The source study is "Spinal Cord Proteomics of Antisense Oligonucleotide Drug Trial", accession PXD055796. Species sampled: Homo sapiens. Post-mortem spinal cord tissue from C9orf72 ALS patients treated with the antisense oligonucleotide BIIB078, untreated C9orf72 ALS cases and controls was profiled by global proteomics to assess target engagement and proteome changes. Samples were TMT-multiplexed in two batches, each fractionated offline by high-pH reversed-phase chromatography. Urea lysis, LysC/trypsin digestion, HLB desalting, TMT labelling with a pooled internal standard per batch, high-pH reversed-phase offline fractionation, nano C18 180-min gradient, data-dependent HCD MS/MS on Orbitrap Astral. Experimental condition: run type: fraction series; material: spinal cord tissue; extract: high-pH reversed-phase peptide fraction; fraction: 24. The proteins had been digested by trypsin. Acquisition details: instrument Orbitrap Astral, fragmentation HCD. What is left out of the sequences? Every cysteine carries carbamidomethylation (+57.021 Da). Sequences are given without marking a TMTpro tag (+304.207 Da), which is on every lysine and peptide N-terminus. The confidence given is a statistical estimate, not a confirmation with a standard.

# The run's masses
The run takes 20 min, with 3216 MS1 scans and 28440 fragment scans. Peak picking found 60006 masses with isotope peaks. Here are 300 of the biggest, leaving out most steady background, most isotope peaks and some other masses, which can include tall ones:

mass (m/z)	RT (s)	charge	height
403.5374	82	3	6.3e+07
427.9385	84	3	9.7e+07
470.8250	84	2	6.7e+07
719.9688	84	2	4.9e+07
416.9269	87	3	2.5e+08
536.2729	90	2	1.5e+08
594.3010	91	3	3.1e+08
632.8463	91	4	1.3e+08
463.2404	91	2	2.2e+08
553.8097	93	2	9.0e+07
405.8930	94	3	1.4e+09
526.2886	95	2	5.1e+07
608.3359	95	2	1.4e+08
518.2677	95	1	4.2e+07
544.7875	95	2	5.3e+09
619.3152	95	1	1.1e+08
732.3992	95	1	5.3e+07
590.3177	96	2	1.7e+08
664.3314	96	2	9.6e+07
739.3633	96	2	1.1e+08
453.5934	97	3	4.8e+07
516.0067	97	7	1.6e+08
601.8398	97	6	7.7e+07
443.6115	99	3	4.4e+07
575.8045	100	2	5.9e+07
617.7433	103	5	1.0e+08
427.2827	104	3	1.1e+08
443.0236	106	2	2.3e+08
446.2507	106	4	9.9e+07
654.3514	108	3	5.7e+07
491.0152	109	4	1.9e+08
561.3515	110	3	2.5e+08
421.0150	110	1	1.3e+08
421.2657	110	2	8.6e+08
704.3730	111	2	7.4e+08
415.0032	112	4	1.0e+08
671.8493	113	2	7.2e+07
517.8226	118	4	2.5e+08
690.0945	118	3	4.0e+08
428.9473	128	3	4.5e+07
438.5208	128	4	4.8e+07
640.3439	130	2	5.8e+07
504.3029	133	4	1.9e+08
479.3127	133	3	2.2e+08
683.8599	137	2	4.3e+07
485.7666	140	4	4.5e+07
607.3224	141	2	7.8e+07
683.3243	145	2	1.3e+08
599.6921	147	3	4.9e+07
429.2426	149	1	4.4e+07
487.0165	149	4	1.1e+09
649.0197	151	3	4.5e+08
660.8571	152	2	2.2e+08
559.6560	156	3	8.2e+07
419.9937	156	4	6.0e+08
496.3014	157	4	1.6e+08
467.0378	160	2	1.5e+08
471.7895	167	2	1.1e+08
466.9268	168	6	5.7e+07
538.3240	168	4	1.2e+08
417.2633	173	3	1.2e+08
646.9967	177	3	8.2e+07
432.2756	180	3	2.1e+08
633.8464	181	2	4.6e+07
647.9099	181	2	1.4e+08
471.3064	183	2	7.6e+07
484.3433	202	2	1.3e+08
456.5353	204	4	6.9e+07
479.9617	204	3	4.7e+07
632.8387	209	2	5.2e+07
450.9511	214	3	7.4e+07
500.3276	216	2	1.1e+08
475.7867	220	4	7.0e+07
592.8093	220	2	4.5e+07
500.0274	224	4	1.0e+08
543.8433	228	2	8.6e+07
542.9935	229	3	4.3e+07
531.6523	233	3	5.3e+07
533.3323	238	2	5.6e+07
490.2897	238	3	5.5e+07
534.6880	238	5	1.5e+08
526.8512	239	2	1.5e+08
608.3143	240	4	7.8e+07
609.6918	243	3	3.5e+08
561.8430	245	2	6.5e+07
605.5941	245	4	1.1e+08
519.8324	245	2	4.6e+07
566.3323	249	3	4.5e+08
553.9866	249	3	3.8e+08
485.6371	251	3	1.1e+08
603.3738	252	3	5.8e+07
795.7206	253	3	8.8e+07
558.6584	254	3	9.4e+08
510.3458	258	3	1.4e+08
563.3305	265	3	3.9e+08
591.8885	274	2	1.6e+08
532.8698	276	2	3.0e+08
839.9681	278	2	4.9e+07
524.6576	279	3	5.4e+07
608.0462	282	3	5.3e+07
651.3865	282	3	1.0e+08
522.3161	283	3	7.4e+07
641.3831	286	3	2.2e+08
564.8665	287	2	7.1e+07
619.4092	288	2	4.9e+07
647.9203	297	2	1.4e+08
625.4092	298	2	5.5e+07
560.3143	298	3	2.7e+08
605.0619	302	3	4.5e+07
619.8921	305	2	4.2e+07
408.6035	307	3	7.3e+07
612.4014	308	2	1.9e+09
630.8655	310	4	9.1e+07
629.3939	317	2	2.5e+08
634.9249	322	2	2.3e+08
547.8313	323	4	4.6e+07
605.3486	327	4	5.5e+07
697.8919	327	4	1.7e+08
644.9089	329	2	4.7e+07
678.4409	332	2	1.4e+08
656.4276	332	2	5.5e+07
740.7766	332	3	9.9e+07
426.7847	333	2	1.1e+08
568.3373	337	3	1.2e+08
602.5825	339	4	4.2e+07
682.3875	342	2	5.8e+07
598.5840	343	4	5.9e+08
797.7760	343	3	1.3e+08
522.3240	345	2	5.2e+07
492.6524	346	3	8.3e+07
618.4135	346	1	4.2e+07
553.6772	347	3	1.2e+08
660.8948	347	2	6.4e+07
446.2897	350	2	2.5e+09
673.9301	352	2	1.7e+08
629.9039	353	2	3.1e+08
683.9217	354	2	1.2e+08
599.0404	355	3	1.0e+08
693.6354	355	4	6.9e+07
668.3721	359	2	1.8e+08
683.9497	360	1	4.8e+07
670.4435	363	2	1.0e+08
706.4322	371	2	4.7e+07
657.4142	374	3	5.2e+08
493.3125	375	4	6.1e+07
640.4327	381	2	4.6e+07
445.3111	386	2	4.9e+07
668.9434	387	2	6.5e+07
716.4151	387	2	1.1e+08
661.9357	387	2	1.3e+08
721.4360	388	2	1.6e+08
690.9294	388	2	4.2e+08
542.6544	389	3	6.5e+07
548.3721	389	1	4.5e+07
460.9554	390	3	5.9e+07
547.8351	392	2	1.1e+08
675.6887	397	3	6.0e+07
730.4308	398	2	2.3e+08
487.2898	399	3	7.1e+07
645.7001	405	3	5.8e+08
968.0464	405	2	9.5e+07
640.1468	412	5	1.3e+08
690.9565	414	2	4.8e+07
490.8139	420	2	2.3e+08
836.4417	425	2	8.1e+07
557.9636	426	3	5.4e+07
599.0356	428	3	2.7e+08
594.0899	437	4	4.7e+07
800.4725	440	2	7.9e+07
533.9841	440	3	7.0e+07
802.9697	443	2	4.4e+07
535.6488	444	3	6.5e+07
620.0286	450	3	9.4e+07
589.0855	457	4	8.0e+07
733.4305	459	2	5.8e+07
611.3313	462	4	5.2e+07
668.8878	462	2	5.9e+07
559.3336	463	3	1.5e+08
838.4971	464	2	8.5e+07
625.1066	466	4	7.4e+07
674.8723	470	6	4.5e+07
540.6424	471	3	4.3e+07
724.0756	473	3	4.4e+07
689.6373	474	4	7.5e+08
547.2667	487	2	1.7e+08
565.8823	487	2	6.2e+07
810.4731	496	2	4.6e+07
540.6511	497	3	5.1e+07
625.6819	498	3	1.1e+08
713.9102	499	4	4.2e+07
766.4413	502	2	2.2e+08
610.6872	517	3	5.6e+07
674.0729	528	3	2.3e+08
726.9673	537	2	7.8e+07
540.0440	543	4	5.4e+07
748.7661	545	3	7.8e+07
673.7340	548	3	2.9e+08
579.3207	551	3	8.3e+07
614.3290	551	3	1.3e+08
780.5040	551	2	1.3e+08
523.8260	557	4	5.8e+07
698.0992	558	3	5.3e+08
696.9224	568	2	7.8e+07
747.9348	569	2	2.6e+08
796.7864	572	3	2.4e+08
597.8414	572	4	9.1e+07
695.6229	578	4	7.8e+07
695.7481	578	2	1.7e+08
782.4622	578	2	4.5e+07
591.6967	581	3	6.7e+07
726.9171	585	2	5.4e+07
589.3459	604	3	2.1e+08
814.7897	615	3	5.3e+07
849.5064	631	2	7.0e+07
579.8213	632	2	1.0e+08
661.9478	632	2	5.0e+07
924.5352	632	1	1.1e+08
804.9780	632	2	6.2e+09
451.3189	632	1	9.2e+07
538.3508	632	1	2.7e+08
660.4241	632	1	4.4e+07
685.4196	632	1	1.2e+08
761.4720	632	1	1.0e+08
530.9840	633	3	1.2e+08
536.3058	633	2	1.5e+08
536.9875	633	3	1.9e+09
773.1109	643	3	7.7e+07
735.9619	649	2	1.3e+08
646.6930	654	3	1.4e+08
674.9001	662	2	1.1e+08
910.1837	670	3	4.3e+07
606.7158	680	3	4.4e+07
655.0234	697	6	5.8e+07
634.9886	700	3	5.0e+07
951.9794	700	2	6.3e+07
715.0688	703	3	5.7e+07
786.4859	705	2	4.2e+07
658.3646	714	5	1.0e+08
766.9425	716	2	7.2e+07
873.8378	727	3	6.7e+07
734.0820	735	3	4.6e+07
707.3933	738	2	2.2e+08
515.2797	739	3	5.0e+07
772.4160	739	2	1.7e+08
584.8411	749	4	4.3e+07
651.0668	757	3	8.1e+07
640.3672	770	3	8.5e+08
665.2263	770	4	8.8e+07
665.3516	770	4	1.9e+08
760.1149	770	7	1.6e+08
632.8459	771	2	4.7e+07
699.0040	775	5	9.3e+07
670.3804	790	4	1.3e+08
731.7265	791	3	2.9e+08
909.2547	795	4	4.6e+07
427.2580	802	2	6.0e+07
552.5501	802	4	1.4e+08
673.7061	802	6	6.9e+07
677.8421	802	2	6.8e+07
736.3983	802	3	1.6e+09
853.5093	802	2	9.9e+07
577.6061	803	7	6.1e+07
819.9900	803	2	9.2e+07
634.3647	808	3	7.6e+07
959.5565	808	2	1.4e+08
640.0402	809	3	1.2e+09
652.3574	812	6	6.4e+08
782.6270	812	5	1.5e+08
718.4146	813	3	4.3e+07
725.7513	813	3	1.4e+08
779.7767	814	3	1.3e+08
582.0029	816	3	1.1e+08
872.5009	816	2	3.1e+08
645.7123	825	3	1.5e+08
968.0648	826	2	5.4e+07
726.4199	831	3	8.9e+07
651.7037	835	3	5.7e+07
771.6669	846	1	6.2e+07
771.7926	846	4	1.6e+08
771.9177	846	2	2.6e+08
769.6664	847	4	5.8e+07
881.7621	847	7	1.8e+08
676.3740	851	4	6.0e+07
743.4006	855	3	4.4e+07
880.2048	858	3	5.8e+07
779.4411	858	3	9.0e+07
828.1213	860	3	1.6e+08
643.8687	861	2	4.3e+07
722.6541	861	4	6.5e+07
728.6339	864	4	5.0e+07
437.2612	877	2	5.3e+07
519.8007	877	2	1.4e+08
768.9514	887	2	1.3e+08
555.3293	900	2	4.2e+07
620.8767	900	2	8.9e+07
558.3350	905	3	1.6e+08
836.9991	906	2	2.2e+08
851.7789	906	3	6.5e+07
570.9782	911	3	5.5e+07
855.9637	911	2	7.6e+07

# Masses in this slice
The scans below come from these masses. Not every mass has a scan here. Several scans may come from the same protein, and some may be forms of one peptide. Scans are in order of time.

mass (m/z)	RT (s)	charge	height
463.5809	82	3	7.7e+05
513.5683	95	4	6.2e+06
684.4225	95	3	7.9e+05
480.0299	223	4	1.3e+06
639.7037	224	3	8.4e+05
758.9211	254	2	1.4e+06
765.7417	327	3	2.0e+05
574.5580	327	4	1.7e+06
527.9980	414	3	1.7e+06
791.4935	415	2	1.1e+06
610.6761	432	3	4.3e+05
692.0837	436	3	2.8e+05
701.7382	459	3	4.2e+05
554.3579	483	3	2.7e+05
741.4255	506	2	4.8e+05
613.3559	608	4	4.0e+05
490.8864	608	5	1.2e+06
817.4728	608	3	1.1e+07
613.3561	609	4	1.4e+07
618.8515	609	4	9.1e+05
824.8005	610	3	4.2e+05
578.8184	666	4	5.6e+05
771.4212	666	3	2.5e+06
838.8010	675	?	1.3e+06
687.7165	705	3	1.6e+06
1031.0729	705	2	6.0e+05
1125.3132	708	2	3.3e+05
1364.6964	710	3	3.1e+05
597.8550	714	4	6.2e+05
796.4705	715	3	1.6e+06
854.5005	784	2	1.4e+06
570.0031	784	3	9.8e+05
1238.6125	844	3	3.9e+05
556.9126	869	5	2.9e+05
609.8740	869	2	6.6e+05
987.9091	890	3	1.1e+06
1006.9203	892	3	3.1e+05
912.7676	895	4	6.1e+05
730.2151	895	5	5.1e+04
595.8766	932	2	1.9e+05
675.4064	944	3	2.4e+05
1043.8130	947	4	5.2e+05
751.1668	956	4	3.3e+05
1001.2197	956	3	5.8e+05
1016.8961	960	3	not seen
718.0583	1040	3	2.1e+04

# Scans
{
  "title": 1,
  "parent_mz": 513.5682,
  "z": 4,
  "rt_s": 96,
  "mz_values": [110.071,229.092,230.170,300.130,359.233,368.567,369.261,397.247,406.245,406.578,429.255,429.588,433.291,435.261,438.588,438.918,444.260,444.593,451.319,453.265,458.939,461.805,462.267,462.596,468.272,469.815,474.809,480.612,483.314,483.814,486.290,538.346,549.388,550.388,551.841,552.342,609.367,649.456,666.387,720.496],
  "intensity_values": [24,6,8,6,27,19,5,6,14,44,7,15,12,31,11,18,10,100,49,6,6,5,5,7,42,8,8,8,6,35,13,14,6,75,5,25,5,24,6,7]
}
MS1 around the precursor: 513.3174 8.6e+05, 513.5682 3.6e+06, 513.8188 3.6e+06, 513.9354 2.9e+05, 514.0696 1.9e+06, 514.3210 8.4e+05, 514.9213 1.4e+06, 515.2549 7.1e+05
Ranking:
1) KQTHNNAVVK, 0.99
Protein: Hexokinase-1 (HK1, P19367)
Interpreted peaks:
m/z 451.32: y1
m/z 550.39: y2
m/z 649.46: y3
m/z 720.50: y4
m/z 438.92: y9+++
m/z 369.26: b1++
m/z 433.29: b2++
m/z 483.81: b3++
m/z 552.34: b4++
m/z 368.57: b4+++
m/z 609.37: b5++
m/z 406.58: b5+++
m/z 666.39: b6++
m/z 444.59: b6+++
m/z 468.27: b7+++
m/z 474.81: b3-H2O++
m/z 229.09: NN internal
m/z 300.13: NNA internal
m/z 110.07: Imm-H

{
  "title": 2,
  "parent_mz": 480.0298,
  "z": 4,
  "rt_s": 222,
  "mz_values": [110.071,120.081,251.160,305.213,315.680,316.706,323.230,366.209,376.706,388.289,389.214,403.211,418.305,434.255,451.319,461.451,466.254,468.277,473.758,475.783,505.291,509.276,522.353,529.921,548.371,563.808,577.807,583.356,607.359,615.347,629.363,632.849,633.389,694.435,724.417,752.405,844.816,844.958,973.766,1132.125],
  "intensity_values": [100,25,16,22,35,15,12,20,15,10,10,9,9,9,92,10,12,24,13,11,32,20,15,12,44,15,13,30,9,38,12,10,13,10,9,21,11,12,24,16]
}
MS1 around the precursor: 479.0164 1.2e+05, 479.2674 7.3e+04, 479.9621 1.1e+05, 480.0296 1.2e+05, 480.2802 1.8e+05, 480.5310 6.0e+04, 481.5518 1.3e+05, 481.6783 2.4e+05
Ranking:
1) YFHPPAHLQAK, 0.99
Protein: Muscleblind-like protein 1 (MBNL1, Q9NR56) (or a close relative)
Interpreted peaks:
m/z 451.32: y1
m/z 522.35: y2
m/z 583.36: y8++
m/z 468.28: b1
m/z 615.35: b2
m/z 752.41: b3
m/z 376.71: b3++
m/z 473.76: b5++
m/z 509.28: b6++
m/z 577.81: b7++
m/z 633.39: y3-NH3
m/z 403.21: HPPA internal
m/z 110.07: Imm-H
m/z 120.08: Imm-F
m/z 305.21: cleaved tag

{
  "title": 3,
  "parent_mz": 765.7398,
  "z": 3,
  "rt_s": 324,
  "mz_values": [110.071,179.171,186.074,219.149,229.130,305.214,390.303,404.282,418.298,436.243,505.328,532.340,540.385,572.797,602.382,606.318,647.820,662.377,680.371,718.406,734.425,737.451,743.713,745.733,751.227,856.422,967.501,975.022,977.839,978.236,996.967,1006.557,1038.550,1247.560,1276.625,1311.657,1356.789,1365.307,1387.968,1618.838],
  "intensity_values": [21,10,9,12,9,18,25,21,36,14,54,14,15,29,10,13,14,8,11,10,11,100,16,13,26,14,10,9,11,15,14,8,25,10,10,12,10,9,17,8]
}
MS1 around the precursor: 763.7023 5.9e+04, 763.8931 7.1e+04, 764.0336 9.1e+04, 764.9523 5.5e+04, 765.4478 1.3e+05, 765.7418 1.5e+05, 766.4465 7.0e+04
Ranking:
1) INMAHLCIAGSHAVNGVAR, 0.90
Protein: Glycogen phosphorylase, muscle form (PYGM, P11217)
Interpreted peaks:
m/z 967.50: y10
m/z 1038.55: y11
m/z 1311.66: y13
m/z 418.30: b1
m/z 532.34: b2
m/z 734.43: b4
m/z 436.24: b5++
m/z 572.80: b7++
m/z 229.13: y2-NH3
m/z 647.82: y13-NH3++
m/z 390.30: a1
m/z 110.07: Imm-H
m/z 305.21: cleaved tag

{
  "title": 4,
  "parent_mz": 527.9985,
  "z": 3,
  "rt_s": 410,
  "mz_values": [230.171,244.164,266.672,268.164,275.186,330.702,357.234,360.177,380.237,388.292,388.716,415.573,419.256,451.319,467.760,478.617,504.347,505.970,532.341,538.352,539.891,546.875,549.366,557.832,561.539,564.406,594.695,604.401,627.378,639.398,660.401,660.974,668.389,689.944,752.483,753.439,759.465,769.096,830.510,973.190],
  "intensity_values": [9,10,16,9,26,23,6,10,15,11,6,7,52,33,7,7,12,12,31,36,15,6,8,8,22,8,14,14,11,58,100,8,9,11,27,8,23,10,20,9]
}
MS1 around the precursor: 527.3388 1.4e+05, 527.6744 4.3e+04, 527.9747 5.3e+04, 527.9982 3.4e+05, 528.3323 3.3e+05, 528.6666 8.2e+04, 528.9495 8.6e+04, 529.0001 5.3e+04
Ranking:
1) NLQVALTSK, 0.99
Protein: Collagen alpha-3(VI) chain (COL6A3, P12111)
Interpreted peaks:
m/z 451.32: y1
m/z 538.35: y2
m/z 639.40: y3
m/z 752.48: y4
m/z 419.26: b1
m/z 532.34: b2
m/z 660.40: b3
m/z 759.47: b4
m/z 830.51: b5
m/z 504.35: a2

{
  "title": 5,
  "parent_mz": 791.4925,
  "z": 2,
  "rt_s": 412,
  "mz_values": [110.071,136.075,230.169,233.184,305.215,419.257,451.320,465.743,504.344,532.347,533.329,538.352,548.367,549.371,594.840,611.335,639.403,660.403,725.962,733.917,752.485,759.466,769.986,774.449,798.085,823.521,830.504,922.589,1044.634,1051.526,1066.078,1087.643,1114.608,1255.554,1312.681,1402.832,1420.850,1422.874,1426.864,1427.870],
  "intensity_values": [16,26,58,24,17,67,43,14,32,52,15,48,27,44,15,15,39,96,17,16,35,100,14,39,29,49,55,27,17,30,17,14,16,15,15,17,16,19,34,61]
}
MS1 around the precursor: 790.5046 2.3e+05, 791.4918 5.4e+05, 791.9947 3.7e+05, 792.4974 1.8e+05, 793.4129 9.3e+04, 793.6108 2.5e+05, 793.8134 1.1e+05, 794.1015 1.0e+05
Same neutral mass as scan 4, in a different charge state and at about the same time. Shared peaks include that scan's b2, b3, b4, b5, y1, y2, y3 and y4.
Ranking:
1) NLQVALTSK, 0.99
Protein: Collagen alpha-3(VI) chain (COL6A3, P12111)
Interpreted peaks:
m/z 451.32: y1
m/z 538.35: y2
m/z 639.40: y3
m/z 752.49: y4
m/z 823.52: y5
m/z 922.59: y6
m/z 419.26: b1
m/z 532.35: b2
m/z 660.40: b3
m/z 759.47: b4
m/z 830.50: b5
m/z 1044.63: b7
m/z 504.34: a2
m/z 305.22: cleaved tag

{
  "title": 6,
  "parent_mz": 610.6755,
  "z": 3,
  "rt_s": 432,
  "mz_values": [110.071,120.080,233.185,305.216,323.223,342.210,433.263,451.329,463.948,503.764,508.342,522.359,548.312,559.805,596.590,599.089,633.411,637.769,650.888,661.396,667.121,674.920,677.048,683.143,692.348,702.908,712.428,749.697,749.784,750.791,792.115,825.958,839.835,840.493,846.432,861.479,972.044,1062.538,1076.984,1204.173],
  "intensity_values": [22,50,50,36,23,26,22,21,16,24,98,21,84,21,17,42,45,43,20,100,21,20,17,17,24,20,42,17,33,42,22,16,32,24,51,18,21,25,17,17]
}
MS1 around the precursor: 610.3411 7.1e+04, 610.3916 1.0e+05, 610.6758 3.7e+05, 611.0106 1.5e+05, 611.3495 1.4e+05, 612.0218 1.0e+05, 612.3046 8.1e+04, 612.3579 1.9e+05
Ranking:
1) WGIQQNSGFGK, 0.90
Protein: UAP56-interacting factor (FYTTD1, Q96QD9)
Interpreted peaks:
m/z 508.34: y2
m/z 712.43: y4
m/z 548.31: b2
m/z 661.40: b3
m/z 633.41: a3
m/z 120.08: Imm-F
m/z 305.22: cleaved tag

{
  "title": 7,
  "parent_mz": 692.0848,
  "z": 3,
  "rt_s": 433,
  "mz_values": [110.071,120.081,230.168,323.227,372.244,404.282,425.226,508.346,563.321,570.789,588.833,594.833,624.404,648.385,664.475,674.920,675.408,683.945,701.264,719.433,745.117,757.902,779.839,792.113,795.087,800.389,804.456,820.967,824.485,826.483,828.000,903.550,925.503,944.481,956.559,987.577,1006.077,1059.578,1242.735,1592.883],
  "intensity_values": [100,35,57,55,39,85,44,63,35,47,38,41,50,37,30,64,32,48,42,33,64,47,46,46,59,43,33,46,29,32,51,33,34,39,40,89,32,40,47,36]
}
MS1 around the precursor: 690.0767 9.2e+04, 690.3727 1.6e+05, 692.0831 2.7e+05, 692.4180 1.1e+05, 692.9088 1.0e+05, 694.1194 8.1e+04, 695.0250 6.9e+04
Ranking: none found

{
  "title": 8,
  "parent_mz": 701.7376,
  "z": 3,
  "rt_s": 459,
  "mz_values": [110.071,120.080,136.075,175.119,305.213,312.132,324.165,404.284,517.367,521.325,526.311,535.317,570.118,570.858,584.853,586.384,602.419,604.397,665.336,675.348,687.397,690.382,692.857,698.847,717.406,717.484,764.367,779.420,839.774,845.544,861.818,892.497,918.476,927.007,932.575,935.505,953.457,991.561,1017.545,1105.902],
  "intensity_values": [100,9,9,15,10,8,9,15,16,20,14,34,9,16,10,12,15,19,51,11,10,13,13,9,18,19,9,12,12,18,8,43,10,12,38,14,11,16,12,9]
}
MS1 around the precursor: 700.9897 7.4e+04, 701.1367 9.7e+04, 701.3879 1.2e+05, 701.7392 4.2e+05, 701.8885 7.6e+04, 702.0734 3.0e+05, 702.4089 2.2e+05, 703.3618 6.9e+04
Ranking:
1) VLSIQSHVIRGYVGN[+0.9840]R, 0.90
Protein: Pyridoxal kinase (PDXK, O00764)
Interpreted peaks:
m/z 175.12: y1
m/z 935.51: y8
m/z 404.28: b1
m/z 517.37: b2
m/z 604.40: b3
m/z 717.48: b4
m/z 845.54: b5
m/z 932.58: b6
m/z 535.32: b7++
m/z 584.85: b8++
m/z 918.48: y8-NH3
m/z 1017.55: y9-NH3
m/z 586.38: b3-H2O
m/z 526.31: b7-H2O++
m/z 324.17: SHV internal
m/z 110.07: Imm-H
m/z 136.08: Imm-Y
m/z 305.21: cleaved tag

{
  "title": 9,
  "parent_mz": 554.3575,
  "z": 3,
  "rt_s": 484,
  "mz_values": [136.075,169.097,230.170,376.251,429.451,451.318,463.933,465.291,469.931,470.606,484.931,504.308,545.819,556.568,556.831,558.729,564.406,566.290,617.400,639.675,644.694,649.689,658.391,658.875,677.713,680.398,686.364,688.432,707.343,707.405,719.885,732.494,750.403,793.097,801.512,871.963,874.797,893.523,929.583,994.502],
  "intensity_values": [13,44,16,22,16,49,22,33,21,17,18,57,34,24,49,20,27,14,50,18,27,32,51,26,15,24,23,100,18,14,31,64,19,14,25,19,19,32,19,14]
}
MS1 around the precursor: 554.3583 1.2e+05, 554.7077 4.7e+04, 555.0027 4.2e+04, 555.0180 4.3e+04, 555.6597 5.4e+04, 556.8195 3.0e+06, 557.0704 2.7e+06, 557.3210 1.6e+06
Ranking:
1) AQIALQPALK, 0.99
Protein: Superoxide dismutase [Mn], mitochondrial (SOD2, P04179)
Interpreted peaks:
m/z 451.32: y1
m/z 564.41: y2
m/z 732.49: y4
m/z 376.25: b1
m/z 504.31: b2
m/z 617.40: b3
m/z 688.43: b4
m/z 801.51: b5
m/z 929.58: b6

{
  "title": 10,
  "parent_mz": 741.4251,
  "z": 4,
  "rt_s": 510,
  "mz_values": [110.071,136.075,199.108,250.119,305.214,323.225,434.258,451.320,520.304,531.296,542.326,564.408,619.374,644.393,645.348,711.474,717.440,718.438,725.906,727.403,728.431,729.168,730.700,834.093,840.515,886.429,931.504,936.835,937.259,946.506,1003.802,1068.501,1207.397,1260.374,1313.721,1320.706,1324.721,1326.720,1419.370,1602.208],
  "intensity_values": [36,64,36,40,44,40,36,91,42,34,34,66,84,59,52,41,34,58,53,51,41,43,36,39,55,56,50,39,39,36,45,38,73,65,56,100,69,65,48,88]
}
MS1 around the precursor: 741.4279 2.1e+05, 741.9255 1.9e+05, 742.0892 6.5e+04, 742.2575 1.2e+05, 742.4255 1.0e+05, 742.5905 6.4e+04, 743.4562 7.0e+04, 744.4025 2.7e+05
Ranking: unassigned

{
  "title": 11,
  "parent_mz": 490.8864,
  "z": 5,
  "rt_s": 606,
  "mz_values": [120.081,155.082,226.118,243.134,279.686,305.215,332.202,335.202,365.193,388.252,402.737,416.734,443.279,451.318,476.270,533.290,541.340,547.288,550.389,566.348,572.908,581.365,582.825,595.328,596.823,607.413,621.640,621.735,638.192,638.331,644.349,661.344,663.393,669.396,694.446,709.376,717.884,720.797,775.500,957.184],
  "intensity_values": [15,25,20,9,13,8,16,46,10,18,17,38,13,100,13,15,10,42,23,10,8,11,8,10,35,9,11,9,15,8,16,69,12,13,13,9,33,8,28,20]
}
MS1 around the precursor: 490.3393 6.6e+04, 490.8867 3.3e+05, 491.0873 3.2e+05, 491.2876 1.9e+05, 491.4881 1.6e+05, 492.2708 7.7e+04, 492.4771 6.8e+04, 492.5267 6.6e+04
Ranking:
1) VHQYFNVELIQPGAVK, 0.99
Protein: Complement C3 (C3, P01024)
Interpreted peaks:
m/z 451.32: y1
m/z 550.39: y2
m/z 775.50: y5
m/z 388.25: y5++
m/z 541.34: b2
m/z 669.40: b3
m/z 335.20: b3++
m/z 416.73: b4++
m/z 547.29: b6++
m/z 596.82: b7++
m/z 661.34: b8++
m/z 717.88: b9++
m/z 709.38: b9-NH3++
m/z 155.08: PG internal
m/z 226.12: QP internal
m/z 243.13: EL internal
m/z 120.08: Imm-F
m/z 305.22: cleaved tag

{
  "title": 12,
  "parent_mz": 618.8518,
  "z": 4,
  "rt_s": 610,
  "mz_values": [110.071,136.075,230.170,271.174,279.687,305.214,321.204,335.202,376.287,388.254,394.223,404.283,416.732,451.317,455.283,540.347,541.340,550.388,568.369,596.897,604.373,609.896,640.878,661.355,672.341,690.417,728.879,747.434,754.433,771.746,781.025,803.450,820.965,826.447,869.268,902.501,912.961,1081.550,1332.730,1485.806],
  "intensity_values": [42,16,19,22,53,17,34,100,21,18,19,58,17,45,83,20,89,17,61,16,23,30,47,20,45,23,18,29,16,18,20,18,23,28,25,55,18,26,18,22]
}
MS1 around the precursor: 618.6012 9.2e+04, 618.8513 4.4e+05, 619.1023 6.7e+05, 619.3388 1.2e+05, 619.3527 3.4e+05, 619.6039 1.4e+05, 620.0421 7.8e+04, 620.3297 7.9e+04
Compared with scan 11, the neutral mass is about 21.98 Da heavier. The peaks in common include that scan's b2, b3++, b4++, y1, y2 and y5++. Moved by the same mass, divided by the ion's charge: scan 11's b8++ to 672.34, b9++ to 728.88.
Ranking:
1) VHQYFNVELIQPGAVK, carrying a sodium ion in place of a proton (+21.982 Da) at an undetermined site, 0.90
Protein: Complement C3 (C3, P01024)
Interpreted peaks:
m/z 451.32: y1
m/z 550.39: y2
m/z 388.25: y5++
m/z 640.88: y9++
m/z 690.42: y10++
m/z 747.43: y11++
m/z 820.97: y12++
m/z 902.50: y13++
m/z 404.28: b1
m/z 541.34: b2
m/z 271.17: b2++
m/z 335.20: b3++
m/z 416.73: b4++
m/z 672.34: b8++
m/z 728.88: b9++
m/z 376.29: a1
m/z 110.07: Imm-H
m/z 136.08: Imm-Y
m/z 305.21: cleaved tag

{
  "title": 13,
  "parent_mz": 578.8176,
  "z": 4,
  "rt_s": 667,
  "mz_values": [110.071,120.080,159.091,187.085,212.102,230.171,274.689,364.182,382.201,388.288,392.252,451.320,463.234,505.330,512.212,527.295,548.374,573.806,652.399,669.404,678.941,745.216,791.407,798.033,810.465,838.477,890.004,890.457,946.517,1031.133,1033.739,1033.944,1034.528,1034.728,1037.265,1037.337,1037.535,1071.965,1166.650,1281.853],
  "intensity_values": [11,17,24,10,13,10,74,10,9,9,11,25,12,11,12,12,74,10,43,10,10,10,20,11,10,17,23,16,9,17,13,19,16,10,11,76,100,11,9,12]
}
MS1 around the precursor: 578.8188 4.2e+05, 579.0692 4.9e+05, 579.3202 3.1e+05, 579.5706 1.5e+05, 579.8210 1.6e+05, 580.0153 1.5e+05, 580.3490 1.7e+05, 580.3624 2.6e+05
Ranking:
1) SIFWTNLSPNGGGEPK, 0.90
Protein: Superoxide dismutase [Mn], mitochondrial (SOD2, P04179)
Interpreted peaks:
m/z 451.32: y1
m/z 548.37: y2
m/z 274.69: y2++
m/z 573.81: y9++
m/z 505.33: b2
m/z 652.40: b3
m/z 838.48: b4
m/z 1166.65: b7
m/z 512.21: PNGGGE internal
m/z 120.08: Imm-F
m/z 159.09: Imm-W

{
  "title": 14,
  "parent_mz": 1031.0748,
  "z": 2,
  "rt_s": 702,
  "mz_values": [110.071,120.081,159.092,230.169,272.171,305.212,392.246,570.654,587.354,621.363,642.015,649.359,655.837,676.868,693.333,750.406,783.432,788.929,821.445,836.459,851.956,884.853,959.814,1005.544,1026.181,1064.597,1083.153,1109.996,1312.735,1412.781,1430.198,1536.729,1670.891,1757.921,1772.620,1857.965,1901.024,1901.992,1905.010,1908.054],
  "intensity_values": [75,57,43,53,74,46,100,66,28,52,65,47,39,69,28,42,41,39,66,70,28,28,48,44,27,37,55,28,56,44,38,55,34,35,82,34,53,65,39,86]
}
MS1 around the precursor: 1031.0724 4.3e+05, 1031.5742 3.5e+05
Ranking:
1) SWATAIQAQVNTLTPR, 0.90
Protein: Alpha-1-syntrophin (SNTA1, Q13424)
Interpreted peaks:
m/z 272.17: y2
m/z 587.35: y5
m/z 1412.78: y13
m/z 392.25: b1
m/z 649.36: b3
m/z 750.41: b4
m/z 821.45: b5
m/z 783.43: y7-NH3
m/z 621.36: a3
m/z 159.09: Imm-W
m/z 305.21: cleaved tag

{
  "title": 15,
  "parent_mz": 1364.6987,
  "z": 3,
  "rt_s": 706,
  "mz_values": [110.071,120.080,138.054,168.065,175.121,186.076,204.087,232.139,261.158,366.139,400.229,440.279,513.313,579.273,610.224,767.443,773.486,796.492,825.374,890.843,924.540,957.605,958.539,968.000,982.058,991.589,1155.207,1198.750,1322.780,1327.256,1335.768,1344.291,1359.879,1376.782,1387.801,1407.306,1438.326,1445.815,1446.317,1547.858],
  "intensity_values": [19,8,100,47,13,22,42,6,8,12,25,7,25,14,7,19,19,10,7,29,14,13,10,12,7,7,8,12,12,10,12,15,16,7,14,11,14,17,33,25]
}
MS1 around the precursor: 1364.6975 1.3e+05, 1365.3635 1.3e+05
Ranking:
1) QLINALQINNTAVGHALVLPAGR plus an N-glycan near 1404 Da; its composition is open, taking the precursor as the M+1 isotope peak, 0.90
Protein: Collagen alpha-3(VI) chain (COL6A3, P12111)
Interpreted peaks:
m/z 175.12: y1
m/z 232.14: y2
m/z 400.23: y4
m/z 513.31: y5
m/z 796.49: y8
m/z 773.49: b4
m/z 957.61: b6
m/z 1198.75: b8
m/z 982.06: b16++
m/z 138.05: ox HexNAc fragment
m/z 168.07: ox HexNAc-2H2O
m/z 186.08: ox HexNAc-H2O
m/z 204.09: ox HexNAc
m/z 366.14: ox HexHexNAc
m/z 1344.29: Y0++
m/z 1445.82: Y1++
m/z 110.07: Imm-H
m/z 1446.32: Y1++ isotope

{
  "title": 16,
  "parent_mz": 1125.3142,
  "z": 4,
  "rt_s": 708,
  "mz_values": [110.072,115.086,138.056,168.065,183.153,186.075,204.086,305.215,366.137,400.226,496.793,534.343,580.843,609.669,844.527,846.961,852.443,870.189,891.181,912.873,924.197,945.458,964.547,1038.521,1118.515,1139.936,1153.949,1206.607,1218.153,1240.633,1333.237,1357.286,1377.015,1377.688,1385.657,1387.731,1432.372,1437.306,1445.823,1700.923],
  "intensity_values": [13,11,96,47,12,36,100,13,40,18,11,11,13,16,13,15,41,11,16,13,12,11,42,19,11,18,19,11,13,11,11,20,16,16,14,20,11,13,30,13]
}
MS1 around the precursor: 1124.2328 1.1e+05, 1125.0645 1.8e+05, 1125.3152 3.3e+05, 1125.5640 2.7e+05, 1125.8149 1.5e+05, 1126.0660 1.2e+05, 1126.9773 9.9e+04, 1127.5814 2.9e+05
Ranking: unassigned

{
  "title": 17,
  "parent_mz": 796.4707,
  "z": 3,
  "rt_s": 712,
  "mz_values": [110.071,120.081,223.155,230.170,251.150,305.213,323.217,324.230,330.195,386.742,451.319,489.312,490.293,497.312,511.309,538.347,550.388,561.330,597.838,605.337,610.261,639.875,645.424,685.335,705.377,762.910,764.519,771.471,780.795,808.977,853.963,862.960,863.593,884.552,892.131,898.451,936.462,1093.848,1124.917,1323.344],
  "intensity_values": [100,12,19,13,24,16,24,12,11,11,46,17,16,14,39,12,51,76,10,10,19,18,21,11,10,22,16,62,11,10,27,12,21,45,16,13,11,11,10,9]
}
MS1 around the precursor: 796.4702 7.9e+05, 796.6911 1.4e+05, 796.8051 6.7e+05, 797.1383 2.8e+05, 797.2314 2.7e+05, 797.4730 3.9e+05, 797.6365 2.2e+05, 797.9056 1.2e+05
Ranking:
1) NAAPILHLSGMDVTIVK, 0.99
Protein: Acylglycerol kinase, mitochondrial (AGK, Q53H12)
Interpreted peaks:
m/z 451.32: y1
m/z 550.39: y2
m/z 764.52: y4
m/z 863.59: y5
m/z 808.98: y12++
m/z 490.29: b2
m/z 561.33: b3
m/z 771.47: b5
m/z 884.55: b6
m/z 511.31: b7++
m/z 639.88: b10++
m/z 762.91: b12++
m/z 862.96: b14++
m/z 853.96: b14-H2O++
m/z 223.16: LH-CO internal
m/z 251.15: LH internal
m/z 324.23: PIL internal
m/z 110.07: Imm-H
m/z 305.21: cleaved tag

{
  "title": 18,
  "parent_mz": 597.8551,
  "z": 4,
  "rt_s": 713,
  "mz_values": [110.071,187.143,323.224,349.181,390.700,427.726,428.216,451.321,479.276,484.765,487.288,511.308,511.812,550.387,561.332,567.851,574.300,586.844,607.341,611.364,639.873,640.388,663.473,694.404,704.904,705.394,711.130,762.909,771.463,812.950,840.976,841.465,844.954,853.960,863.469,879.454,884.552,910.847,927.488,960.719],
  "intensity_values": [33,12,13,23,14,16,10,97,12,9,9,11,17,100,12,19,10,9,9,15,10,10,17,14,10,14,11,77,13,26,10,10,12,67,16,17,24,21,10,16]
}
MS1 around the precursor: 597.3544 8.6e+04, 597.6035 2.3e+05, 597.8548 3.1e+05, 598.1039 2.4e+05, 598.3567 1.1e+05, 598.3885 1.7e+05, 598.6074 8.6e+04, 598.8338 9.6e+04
Ranking:
1) NAAPILHLSGMDVTIVK selected as M+1, 0.99
Protein: Acylglycerol kinase, mitochondrial (AGK, Q53H12)
Interpreted peaks:
m/z 451.32: y1
m/z 550.39: y2
m/z 663.47: y3
m/z 561.33: b3
m/z 771.46: b5
m/z 884.55: b6
m/z 511.31: b7++
m/z 567.85: b8++
m/z 611.36: b9++
m/z 639.87: b10++
m/z 705.39: b11++
m/z 762.91: b12++
m/z 853.96: b14-H2O++
m/z 110.07: Imm-H
m/z 511.81: b7++ isotope

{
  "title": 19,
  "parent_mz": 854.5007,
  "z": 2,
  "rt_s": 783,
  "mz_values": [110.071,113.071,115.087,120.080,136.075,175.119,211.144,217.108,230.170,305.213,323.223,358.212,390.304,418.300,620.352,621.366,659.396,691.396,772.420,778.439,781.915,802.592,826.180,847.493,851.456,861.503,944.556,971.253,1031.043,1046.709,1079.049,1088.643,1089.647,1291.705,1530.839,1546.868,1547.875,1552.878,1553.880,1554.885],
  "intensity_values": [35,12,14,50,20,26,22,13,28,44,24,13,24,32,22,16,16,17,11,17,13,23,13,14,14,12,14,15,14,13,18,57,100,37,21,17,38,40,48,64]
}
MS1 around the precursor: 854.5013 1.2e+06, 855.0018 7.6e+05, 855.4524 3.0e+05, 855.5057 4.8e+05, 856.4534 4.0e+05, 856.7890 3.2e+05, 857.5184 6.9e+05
Ranking:
1) LSDAGITPLFLTR, 0.90
Protein: Collagen alpha-3(VI) chain (COL6A3, P12111)
Interpreted peaks:
m/z 175.12: y1
m/z 847.49: y7
m/z 1088.64: y10
m/z 418.30: b1
m/z 620.35: b3
m/z 691.40: b4
m/z 861.50: b6
m/z 390.30: a1
m/z 358.21: PLF internal
m/z 120.08: Imm-F
m/z 305.21: cleaved tag

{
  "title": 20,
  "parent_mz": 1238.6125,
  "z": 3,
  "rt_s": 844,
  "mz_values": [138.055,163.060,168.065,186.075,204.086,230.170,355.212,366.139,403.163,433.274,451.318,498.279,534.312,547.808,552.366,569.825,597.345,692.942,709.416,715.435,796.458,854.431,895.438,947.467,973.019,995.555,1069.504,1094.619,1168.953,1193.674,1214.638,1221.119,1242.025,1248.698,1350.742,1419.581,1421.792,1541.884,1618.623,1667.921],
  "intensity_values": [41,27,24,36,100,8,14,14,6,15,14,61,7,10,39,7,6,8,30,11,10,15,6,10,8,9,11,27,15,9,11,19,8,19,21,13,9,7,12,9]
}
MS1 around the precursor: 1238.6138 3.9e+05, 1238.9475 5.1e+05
Ranking: unknown

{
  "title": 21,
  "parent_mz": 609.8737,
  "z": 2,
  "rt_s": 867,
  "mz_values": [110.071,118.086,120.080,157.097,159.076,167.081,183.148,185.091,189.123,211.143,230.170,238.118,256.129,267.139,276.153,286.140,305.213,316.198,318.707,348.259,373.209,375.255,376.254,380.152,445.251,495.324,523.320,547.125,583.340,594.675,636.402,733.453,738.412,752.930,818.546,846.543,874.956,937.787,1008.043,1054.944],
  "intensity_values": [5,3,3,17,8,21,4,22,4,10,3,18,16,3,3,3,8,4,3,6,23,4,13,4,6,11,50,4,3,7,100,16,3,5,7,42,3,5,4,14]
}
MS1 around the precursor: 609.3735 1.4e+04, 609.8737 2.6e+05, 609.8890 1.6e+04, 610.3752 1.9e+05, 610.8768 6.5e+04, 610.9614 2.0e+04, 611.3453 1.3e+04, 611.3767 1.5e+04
Ranking:
1) AFIPLPSAV, 0.99
Protein: Epimerase family protein SDR39U1 (SDR39U1, Q9NRG7)
Interpreted peaks:
m/z 118.09: y1
m/z 189.12: y2
m/z 276.15: y3
m/z 373.21: y4
m/z 583.34: y6
m/z 376.25: b1
m/z 523.32: b2
m/z 636.40: b3
m/z 733.45: b4
m/z 846.54: b5
m/z 348.26: a1
m/z 495.32: a2
m/z 818.55: a5
m/z 157.10: PS-CO internal
m/z 159.08: SA internal
m/z 167.08: PS-H2O internal
m/z 183.15: IP-CO internal
m/z 185.09: PS internal
m/z 211.14: IP internal
m/z 238.12: PSA-H2O internal
m/z 256.13: PSA internal
m/z 120.08: Imm-F
m/z 305.21: cleaved tag

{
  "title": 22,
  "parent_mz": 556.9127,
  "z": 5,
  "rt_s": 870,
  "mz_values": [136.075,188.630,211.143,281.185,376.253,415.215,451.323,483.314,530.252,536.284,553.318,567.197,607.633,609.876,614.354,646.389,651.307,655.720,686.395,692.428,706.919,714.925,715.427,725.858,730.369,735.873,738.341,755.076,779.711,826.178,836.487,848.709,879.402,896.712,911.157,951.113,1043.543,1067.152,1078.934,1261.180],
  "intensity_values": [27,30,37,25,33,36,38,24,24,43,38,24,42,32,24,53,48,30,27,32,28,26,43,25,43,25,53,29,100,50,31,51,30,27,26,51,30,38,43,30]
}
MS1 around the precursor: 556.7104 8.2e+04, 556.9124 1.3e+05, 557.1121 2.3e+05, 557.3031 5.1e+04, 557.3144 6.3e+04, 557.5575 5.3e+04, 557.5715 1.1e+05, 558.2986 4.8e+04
Ranking:
1) ACDSVTSNVLPLLLEQFHK selected as M+1, 0.85
Protein: MMS19 nucleotide excision repair protein homolog (MMS19, Q96T76)
Interpreted peaks:
m/z 451.32: y1
m/z 553.32: y6++
m/z 714.93: y9++
m/z 376.25: b1
m/z 536.28: b2
m/z 651.31: b3
m/z 738.34: b4
m/z 715.43: y9++ isotope

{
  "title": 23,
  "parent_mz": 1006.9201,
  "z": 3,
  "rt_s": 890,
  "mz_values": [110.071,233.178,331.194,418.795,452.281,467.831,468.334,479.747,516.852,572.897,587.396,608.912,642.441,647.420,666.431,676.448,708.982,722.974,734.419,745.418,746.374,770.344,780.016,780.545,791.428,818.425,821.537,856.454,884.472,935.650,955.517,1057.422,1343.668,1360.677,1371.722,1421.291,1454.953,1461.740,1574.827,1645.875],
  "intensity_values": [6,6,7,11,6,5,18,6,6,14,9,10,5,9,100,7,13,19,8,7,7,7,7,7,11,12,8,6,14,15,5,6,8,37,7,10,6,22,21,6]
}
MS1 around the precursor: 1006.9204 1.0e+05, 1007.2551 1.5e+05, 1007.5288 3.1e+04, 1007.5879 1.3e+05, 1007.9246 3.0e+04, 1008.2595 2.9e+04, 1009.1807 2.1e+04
Ranking:
1) KVVPLADIITPNQFEAELLSGR, 0.90
Protein: Pyridoxal kinase (PDXK, O00764)
Interpreted peaks:
m/z 745.42: y7
m/z 1360.68: y12
m/z 1461.74: y13
m/z 1574.83: y14
m/z 418.80: b2++
m/z 935.65: b3
m/z 468.33: b3++
m/z 516.85: b4++
m/z 608.91: b6++
m/z 666.43: b7++
m/z 722.97: b8++
m/z 856.45: y8-H2O
m/z 1343.67: y12-NH3
m/z 821.54: b10-NH3++

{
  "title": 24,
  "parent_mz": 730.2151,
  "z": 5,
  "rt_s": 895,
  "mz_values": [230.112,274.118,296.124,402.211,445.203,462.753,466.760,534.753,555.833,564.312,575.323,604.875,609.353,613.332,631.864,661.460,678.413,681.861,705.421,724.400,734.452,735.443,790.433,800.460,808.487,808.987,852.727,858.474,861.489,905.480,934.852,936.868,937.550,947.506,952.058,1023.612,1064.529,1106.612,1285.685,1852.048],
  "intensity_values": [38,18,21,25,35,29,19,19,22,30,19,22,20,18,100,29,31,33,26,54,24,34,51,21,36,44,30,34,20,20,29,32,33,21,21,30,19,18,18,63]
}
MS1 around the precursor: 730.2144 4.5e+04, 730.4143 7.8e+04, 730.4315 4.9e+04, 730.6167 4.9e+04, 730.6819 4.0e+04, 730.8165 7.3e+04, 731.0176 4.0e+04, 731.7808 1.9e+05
Ranking:
1) MQILQAVQTNELAFDNAKPVISPLELR, 0.60
Protein: Serine/threonine-protein kinase N2 (PKN2, Q16513), if the peptide is right
Interpreted peaks:
m/z 1023.61: y9
m/z 952.06: y14++
m/z 564.31: b2

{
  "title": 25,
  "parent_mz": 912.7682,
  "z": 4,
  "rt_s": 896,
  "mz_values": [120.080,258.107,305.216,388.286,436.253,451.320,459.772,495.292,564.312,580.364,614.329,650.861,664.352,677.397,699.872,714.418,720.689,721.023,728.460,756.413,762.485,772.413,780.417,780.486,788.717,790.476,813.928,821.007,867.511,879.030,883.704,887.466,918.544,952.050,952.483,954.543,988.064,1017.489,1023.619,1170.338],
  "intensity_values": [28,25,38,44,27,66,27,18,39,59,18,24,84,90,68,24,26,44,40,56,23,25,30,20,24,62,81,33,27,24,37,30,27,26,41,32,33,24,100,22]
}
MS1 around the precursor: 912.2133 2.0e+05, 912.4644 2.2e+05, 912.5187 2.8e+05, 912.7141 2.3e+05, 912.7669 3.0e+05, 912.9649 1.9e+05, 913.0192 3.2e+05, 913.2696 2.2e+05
Ranking:
1) MQILQAVQTNELAFDNAKPVISPLELR selected as M+1, 0.90
Protein: Serine/threonine-protein kinase N2 (PKN2, Q16513)
Interpreted peaks:
m/z 714.42: y6
m/z 1023.62: y9
m/z 728.46: y10++
m/z 821.01: y12++
m/z 952.05: y14++
m/z 436.25: b1
m/z 564.31: b2
m/z 677.40: b3
m/z 790.48: b4
m/z 918.54: b5
m/z 762.49: a4
m/z 120.08: Imm-F
m/z 305.22: cleaved tag

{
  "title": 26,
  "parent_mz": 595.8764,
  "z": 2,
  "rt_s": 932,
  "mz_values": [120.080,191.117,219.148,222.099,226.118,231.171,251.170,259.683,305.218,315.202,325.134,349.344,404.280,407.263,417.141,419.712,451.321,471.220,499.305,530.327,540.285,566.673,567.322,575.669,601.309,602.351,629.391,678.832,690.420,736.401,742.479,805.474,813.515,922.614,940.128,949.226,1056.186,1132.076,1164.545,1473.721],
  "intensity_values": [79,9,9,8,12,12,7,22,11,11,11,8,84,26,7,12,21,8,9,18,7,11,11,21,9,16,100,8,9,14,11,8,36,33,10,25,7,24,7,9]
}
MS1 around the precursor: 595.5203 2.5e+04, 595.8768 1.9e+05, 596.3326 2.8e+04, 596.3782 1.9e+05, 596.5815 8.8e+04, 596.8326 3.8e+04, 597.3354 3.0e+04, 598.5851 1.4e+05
Ranking:
1) VPQIAFVI, 0.99
Protein: Collagen alpha-3(VI) chain (COL6A3, P12111)
Interpreted peaks:
m/z 231.17: y2
m/z 690.42: y6
m/z 404.28: b1
m/z 629.39: b3
m/z 742.48: b4
m/z 813.52: b5
m/z 226.12: PQ internal
m/z 120.08: Imm-F

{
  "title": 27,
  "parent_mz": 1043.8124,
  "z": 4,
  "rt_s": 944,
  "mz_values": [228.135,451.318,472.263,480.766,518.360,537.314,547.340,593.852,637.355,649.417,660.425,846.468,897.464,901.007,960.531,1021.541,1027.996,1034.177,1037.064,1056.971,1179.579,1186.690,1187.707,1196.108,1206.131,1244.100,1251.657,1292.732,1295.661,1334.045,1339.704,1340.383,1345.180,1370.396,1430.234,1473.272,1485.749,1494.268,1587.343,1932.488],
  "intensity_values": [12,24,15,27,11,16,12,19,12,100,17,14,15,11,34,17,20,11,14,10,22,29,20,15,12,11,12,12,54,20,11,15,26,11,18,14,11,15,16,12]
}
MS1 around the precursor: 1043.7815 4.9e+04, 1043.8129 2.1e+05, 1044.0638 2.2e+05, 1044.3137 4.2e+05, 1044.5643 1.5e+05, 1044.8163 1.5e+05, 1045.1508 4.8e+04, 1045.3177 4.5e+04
Ranking:
1) LEIGQDLIQVAVAQYADTVRPEFYFNTHPTK, 0.60
Protein: Collagen alpha-3(VI) chain (COL6A3, P12111), if the peptide is right
Interpreted peaks:
m/z 451.32: y1
m/z 649.42: y3
m/z 547.34: b2
m/z 660.43: b3
m/z 960.53: b6
m/z 1186.69: b8

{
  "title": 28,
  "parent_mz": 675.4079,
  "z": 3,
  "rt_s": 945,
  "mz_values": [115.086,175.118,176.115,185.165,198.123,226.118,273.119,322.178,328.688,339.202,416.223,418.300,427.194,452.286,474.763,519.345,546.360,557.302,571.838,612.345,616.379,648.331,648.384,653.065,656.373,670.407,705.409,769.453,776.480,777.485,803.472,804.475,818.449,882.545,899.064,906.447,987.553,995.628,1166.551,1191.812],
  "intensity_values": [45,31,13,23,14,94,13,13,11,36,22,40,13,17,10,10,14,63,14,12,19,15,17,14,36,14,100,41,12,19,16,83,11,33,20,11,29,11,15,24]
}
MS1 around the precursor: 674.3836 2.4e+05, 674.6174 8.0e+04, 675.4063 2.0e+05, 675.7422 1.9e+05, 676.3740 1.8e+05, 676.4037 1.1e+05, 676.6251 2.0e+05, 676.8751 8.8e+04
Ranking:
1) ITEGVPQLLIVLT[-18.0106]ADR, 0.75
2) ITEGVPQLLIVLTAD[-18.0106]R, 0.10
Protein: Collagen alpha-3(VI) chain (COL6A3, P12111)
Interpreted peaks (first sequence):
m/z 175.12: y1
m/z 557.30: y5
m/z 656.37: y6
m/z 328.69: y6++
m/z 769.45: y7
m/z 882.55: y8
m/z 995.63: y9
m/z 418.30: b1
m/z 519.35: b2
m/z 648.38: b3
m/z 705.41: b4
m/z 804.48: b5
m/z 273.12: y2-NH3
m/z 427.19: y4-NH3
m/z 776.48: a5
m/z 198.12: PQ-CO internal
m/z 226.12: PQ internal
m/z 339.20: PQL internal
m/z 452.29: PQLL internal

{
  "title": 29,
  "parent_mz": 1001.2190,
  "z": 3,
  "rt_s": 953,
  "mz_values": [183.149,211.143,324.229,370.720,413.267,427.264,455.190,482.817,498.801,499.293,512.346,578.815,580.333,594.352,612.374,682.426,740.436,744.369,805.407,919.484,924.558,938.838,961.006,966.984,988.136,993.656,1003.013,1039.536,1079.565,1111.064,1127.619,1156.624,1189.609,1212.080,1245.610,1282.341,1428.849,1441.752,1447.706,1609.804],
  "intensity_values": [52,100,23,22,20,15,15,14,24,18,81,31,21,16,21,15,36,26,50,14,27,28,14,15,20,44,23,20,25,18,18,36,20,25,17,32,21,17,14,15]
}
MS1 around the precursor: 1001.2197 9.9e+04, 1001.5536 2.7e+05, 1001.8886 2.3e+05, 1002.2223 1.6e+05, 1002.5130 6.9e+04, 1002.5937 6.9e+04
Ranking:
1) GHLQIAACPNQDPLQGTTGLIPLLGI, 0.90
Protein: Superoxide dismutase [Mn], mitochondrial (SOD2, P04179)
Interpreted peaks:
m/z 512.35: y5
m/z 499.29: b2
m/z 612.37: b3
m/z 740.44: b4
m/z 370.72: b4++
m/z 427.26: b5++
m/z 924.56: b6
m/z 1609.80: b12
m/z 805.41: b12++
m/z 1003.01: b16++
m/z 324.23: LIP internal
m/z 455.19: PNQD internal

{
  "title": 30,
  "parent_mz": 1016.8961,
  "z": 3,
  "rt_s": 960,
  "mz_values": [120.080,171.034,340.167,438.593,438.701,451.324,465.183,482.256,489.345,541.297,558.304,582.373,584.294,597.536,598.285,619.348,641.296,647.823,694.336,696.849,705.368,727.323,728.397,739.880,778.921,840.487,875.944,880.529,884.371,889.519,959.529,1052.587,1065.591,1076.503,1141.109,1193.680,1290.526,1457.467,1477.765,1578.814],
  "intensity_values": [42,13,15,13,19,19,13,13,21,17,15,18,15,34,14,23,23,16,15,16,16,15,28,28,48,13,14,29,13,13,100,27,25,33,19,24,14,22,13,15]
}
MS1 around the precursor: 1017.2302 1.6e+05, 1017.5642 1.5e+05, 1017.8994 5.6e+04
Ranking:
1) LAPANGMPTGENVISVAELINAMK, 0.60
Protein: Mitochondrial proton/calcium exchanger protein (LETM1, O95202), if the peptide is right
Interpreted peaks:
m/z 451.32: y1
m/z 582.37: y2
m/z 880.53: y5
m/z 1193.68: y8
m/z 489.35: b2
m/z 959.53: b7
m/z 598.29: PTGENV internal

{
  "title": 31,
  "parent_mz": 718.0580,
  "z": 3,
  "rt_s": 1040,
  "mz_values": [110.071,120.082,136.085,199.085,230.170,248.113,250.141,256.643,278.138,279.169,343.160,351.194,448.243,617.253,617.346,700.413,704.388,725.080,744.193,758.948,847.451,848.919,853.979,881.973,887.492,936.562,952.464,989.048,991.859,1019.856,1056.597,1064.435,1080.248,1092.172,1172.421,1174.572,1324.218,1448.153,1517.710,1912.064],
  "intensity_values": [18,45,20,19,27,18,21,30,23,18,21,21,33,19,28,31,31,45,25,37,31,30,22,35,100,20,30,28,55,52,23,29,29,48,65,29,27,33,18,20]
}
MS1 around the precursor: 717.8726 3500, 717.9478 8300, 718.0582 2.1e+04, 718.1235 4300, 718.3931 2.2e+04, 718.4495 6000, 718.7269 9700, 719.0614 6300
Ranking: unidentified

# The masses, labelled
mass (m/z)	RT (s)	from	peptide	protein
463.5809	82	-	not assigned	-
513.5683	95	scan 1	KQTHNNAVVK	HK1
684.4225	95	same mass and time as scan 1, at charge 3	KQTHNNAVVK	HK1
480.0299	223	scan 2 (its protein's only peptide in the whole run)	YFHPPAHLQAK	MBNL1 (or a close relative) (rests on one peptide)
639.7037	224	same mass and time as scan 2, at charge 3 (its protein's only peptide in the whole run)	YFHPPAHLQAK	MBNL1 (or a close relative) (rests on one peptide)
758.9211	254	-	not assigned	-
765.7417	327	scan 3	INMAHLCIAGSHAVNGVAR	PYGM
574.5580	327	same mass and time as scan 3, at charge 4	INMAHLCIAGSHAVNGVAR	PYGM
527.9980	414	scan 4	NLQVALTSK	COL6A3
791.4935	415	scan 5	NLQVALTSK	COL6A3
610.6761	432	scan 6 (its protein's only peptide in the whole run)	WGIQQNSGFGK	FYTTD1 (rests on one peptide)
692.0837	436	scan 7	not assigned	-
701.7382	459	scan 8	VLSIQSHVIRGYVGN[+0.9840]R	PDXK
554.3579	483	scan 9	AQIALQPALK	SOD2
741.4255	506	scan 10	not assigned	-
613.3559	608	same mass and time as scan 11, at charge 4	VHQYFNVELIQPGAVK	C3
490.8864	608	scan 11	VHQYFNVELIQPGAVK	C3
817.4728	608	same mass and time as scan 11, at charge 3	VHQYFNVELIQPGAVK	C3
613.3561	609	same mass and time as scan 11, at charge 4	VHQYFNVELIQPGAVK	C3
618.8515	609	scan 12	VHQYFNVELIQPGAVK plus a sodium ion in place of a proton (+21.982 Da), site not determined	C3
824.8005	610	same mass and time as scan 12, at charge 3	VHQYFNVELIQPGAVK + a sodium ion in place of a proton (+21.982 Da) (site open)	C3
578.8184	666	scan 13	SIFWTNLSPNGGGEPK	SOD2
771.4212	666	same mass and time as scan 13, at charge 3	SIFWTNLSPNGGGEPK	SOD2
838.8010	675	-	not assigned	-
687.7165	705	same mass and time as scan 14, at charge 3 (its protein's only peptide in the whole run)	SWATAIQAQVNTLTPR	SNTA1 (rests on one peptide)
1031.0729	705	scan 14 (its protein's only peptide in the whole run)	SWATAIQAQVNTLTPR	SNTA1 (rests on one peptide)
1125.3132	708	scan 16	not assigned	-
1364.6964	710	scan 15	QLINALQINNTAVGHALVLPAGR carrying about 1404 Da of N-glycan of unsettled composition, taking the precursor as the M+1 isotope peak	COL6A3
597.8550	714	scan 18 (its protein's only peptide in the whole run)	NAAPILHLSGMDVTIVK selected as M+1	AGK (rests on one peptide)
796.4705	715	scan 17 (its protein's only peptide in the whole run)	NAAPILHLSGMDVTIVK	AGK (rests on one peptide)
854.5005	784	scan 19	LSDAGITPLFLTR	COL6A3
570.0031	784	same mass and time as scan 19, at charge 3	LSDAGITPLFLTR	COL6A3
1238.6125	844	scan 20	not assigned	-
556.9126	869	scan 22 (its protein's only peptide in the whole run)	ACDSVTSNVLPLLLEQFHK selected as M+1	MMS19 (rests on one peptide)
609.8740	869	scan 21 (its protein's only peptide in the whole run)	AFIPLPSAV	SDR39U1 (rests on one peptide)
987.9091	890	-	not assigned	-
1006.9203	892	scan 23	KVVPLADIITPNQFEAELLSGR	PDXK
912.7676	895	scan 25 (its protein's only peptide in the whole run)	MQILQAVQTNELAFDNAKPVISPLELR selected as M+1	PKN2 (rests on one peptide)
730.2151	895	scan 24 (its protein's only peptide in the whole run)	MQILQAVQTNELAFDNAKPVISPLELR (uncertain)	PKN2, if the peptide is right (rests on one peptide)
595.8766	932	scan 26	VPQIAFVI	COL6A3
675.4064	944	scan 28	ITEGVPQLLIVLT[-18.0106]ADR (site uncertain)	COL6A3
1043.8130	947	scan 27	LEIGQDLIQVAVAQYADTVRPEFYFNTHPTK (uncertain)	COL6A3, if the peptide is right
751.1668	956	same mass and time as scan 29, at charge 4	GHLQIAACPNQDPLQGTTGLIPLLGI	SOD2
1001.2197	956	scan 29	GHLQIAACPNQDPLQGTTGLIPLLGI	SOD2
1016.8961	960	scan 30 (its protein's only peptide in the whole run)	LAPANGMPTGENVISVAELINAMK (uncertain)	LETM1, if the peptide is right (rests on one peptide)
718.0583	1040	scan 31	not assigned	-

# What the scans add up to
- Scans 4, 5, 15, 19, 26 and 28: 5 peptides of Collagen alpha-3(VI) chain (COL6A3, P12111). These scans cover residues 1128-1143, 1743-1750, 2475-2483, 2533-2545 and 2550-2572 of its 3177 residues. Scan 27 may belong here too.
- Scans 8 and 23: 2 peptides of Pyridoxal kinase (PDXK, O00764). These scans cover residues 7-22 and 139-160 of its 312 residues.
- Scans 9, 13 and 29: 3 peptides of Superoxide dismutase [Mn], mitochondrial (SOD2, P04179). These scans cover residues 80-89, 99-114 and 157-182 of its 222 residues.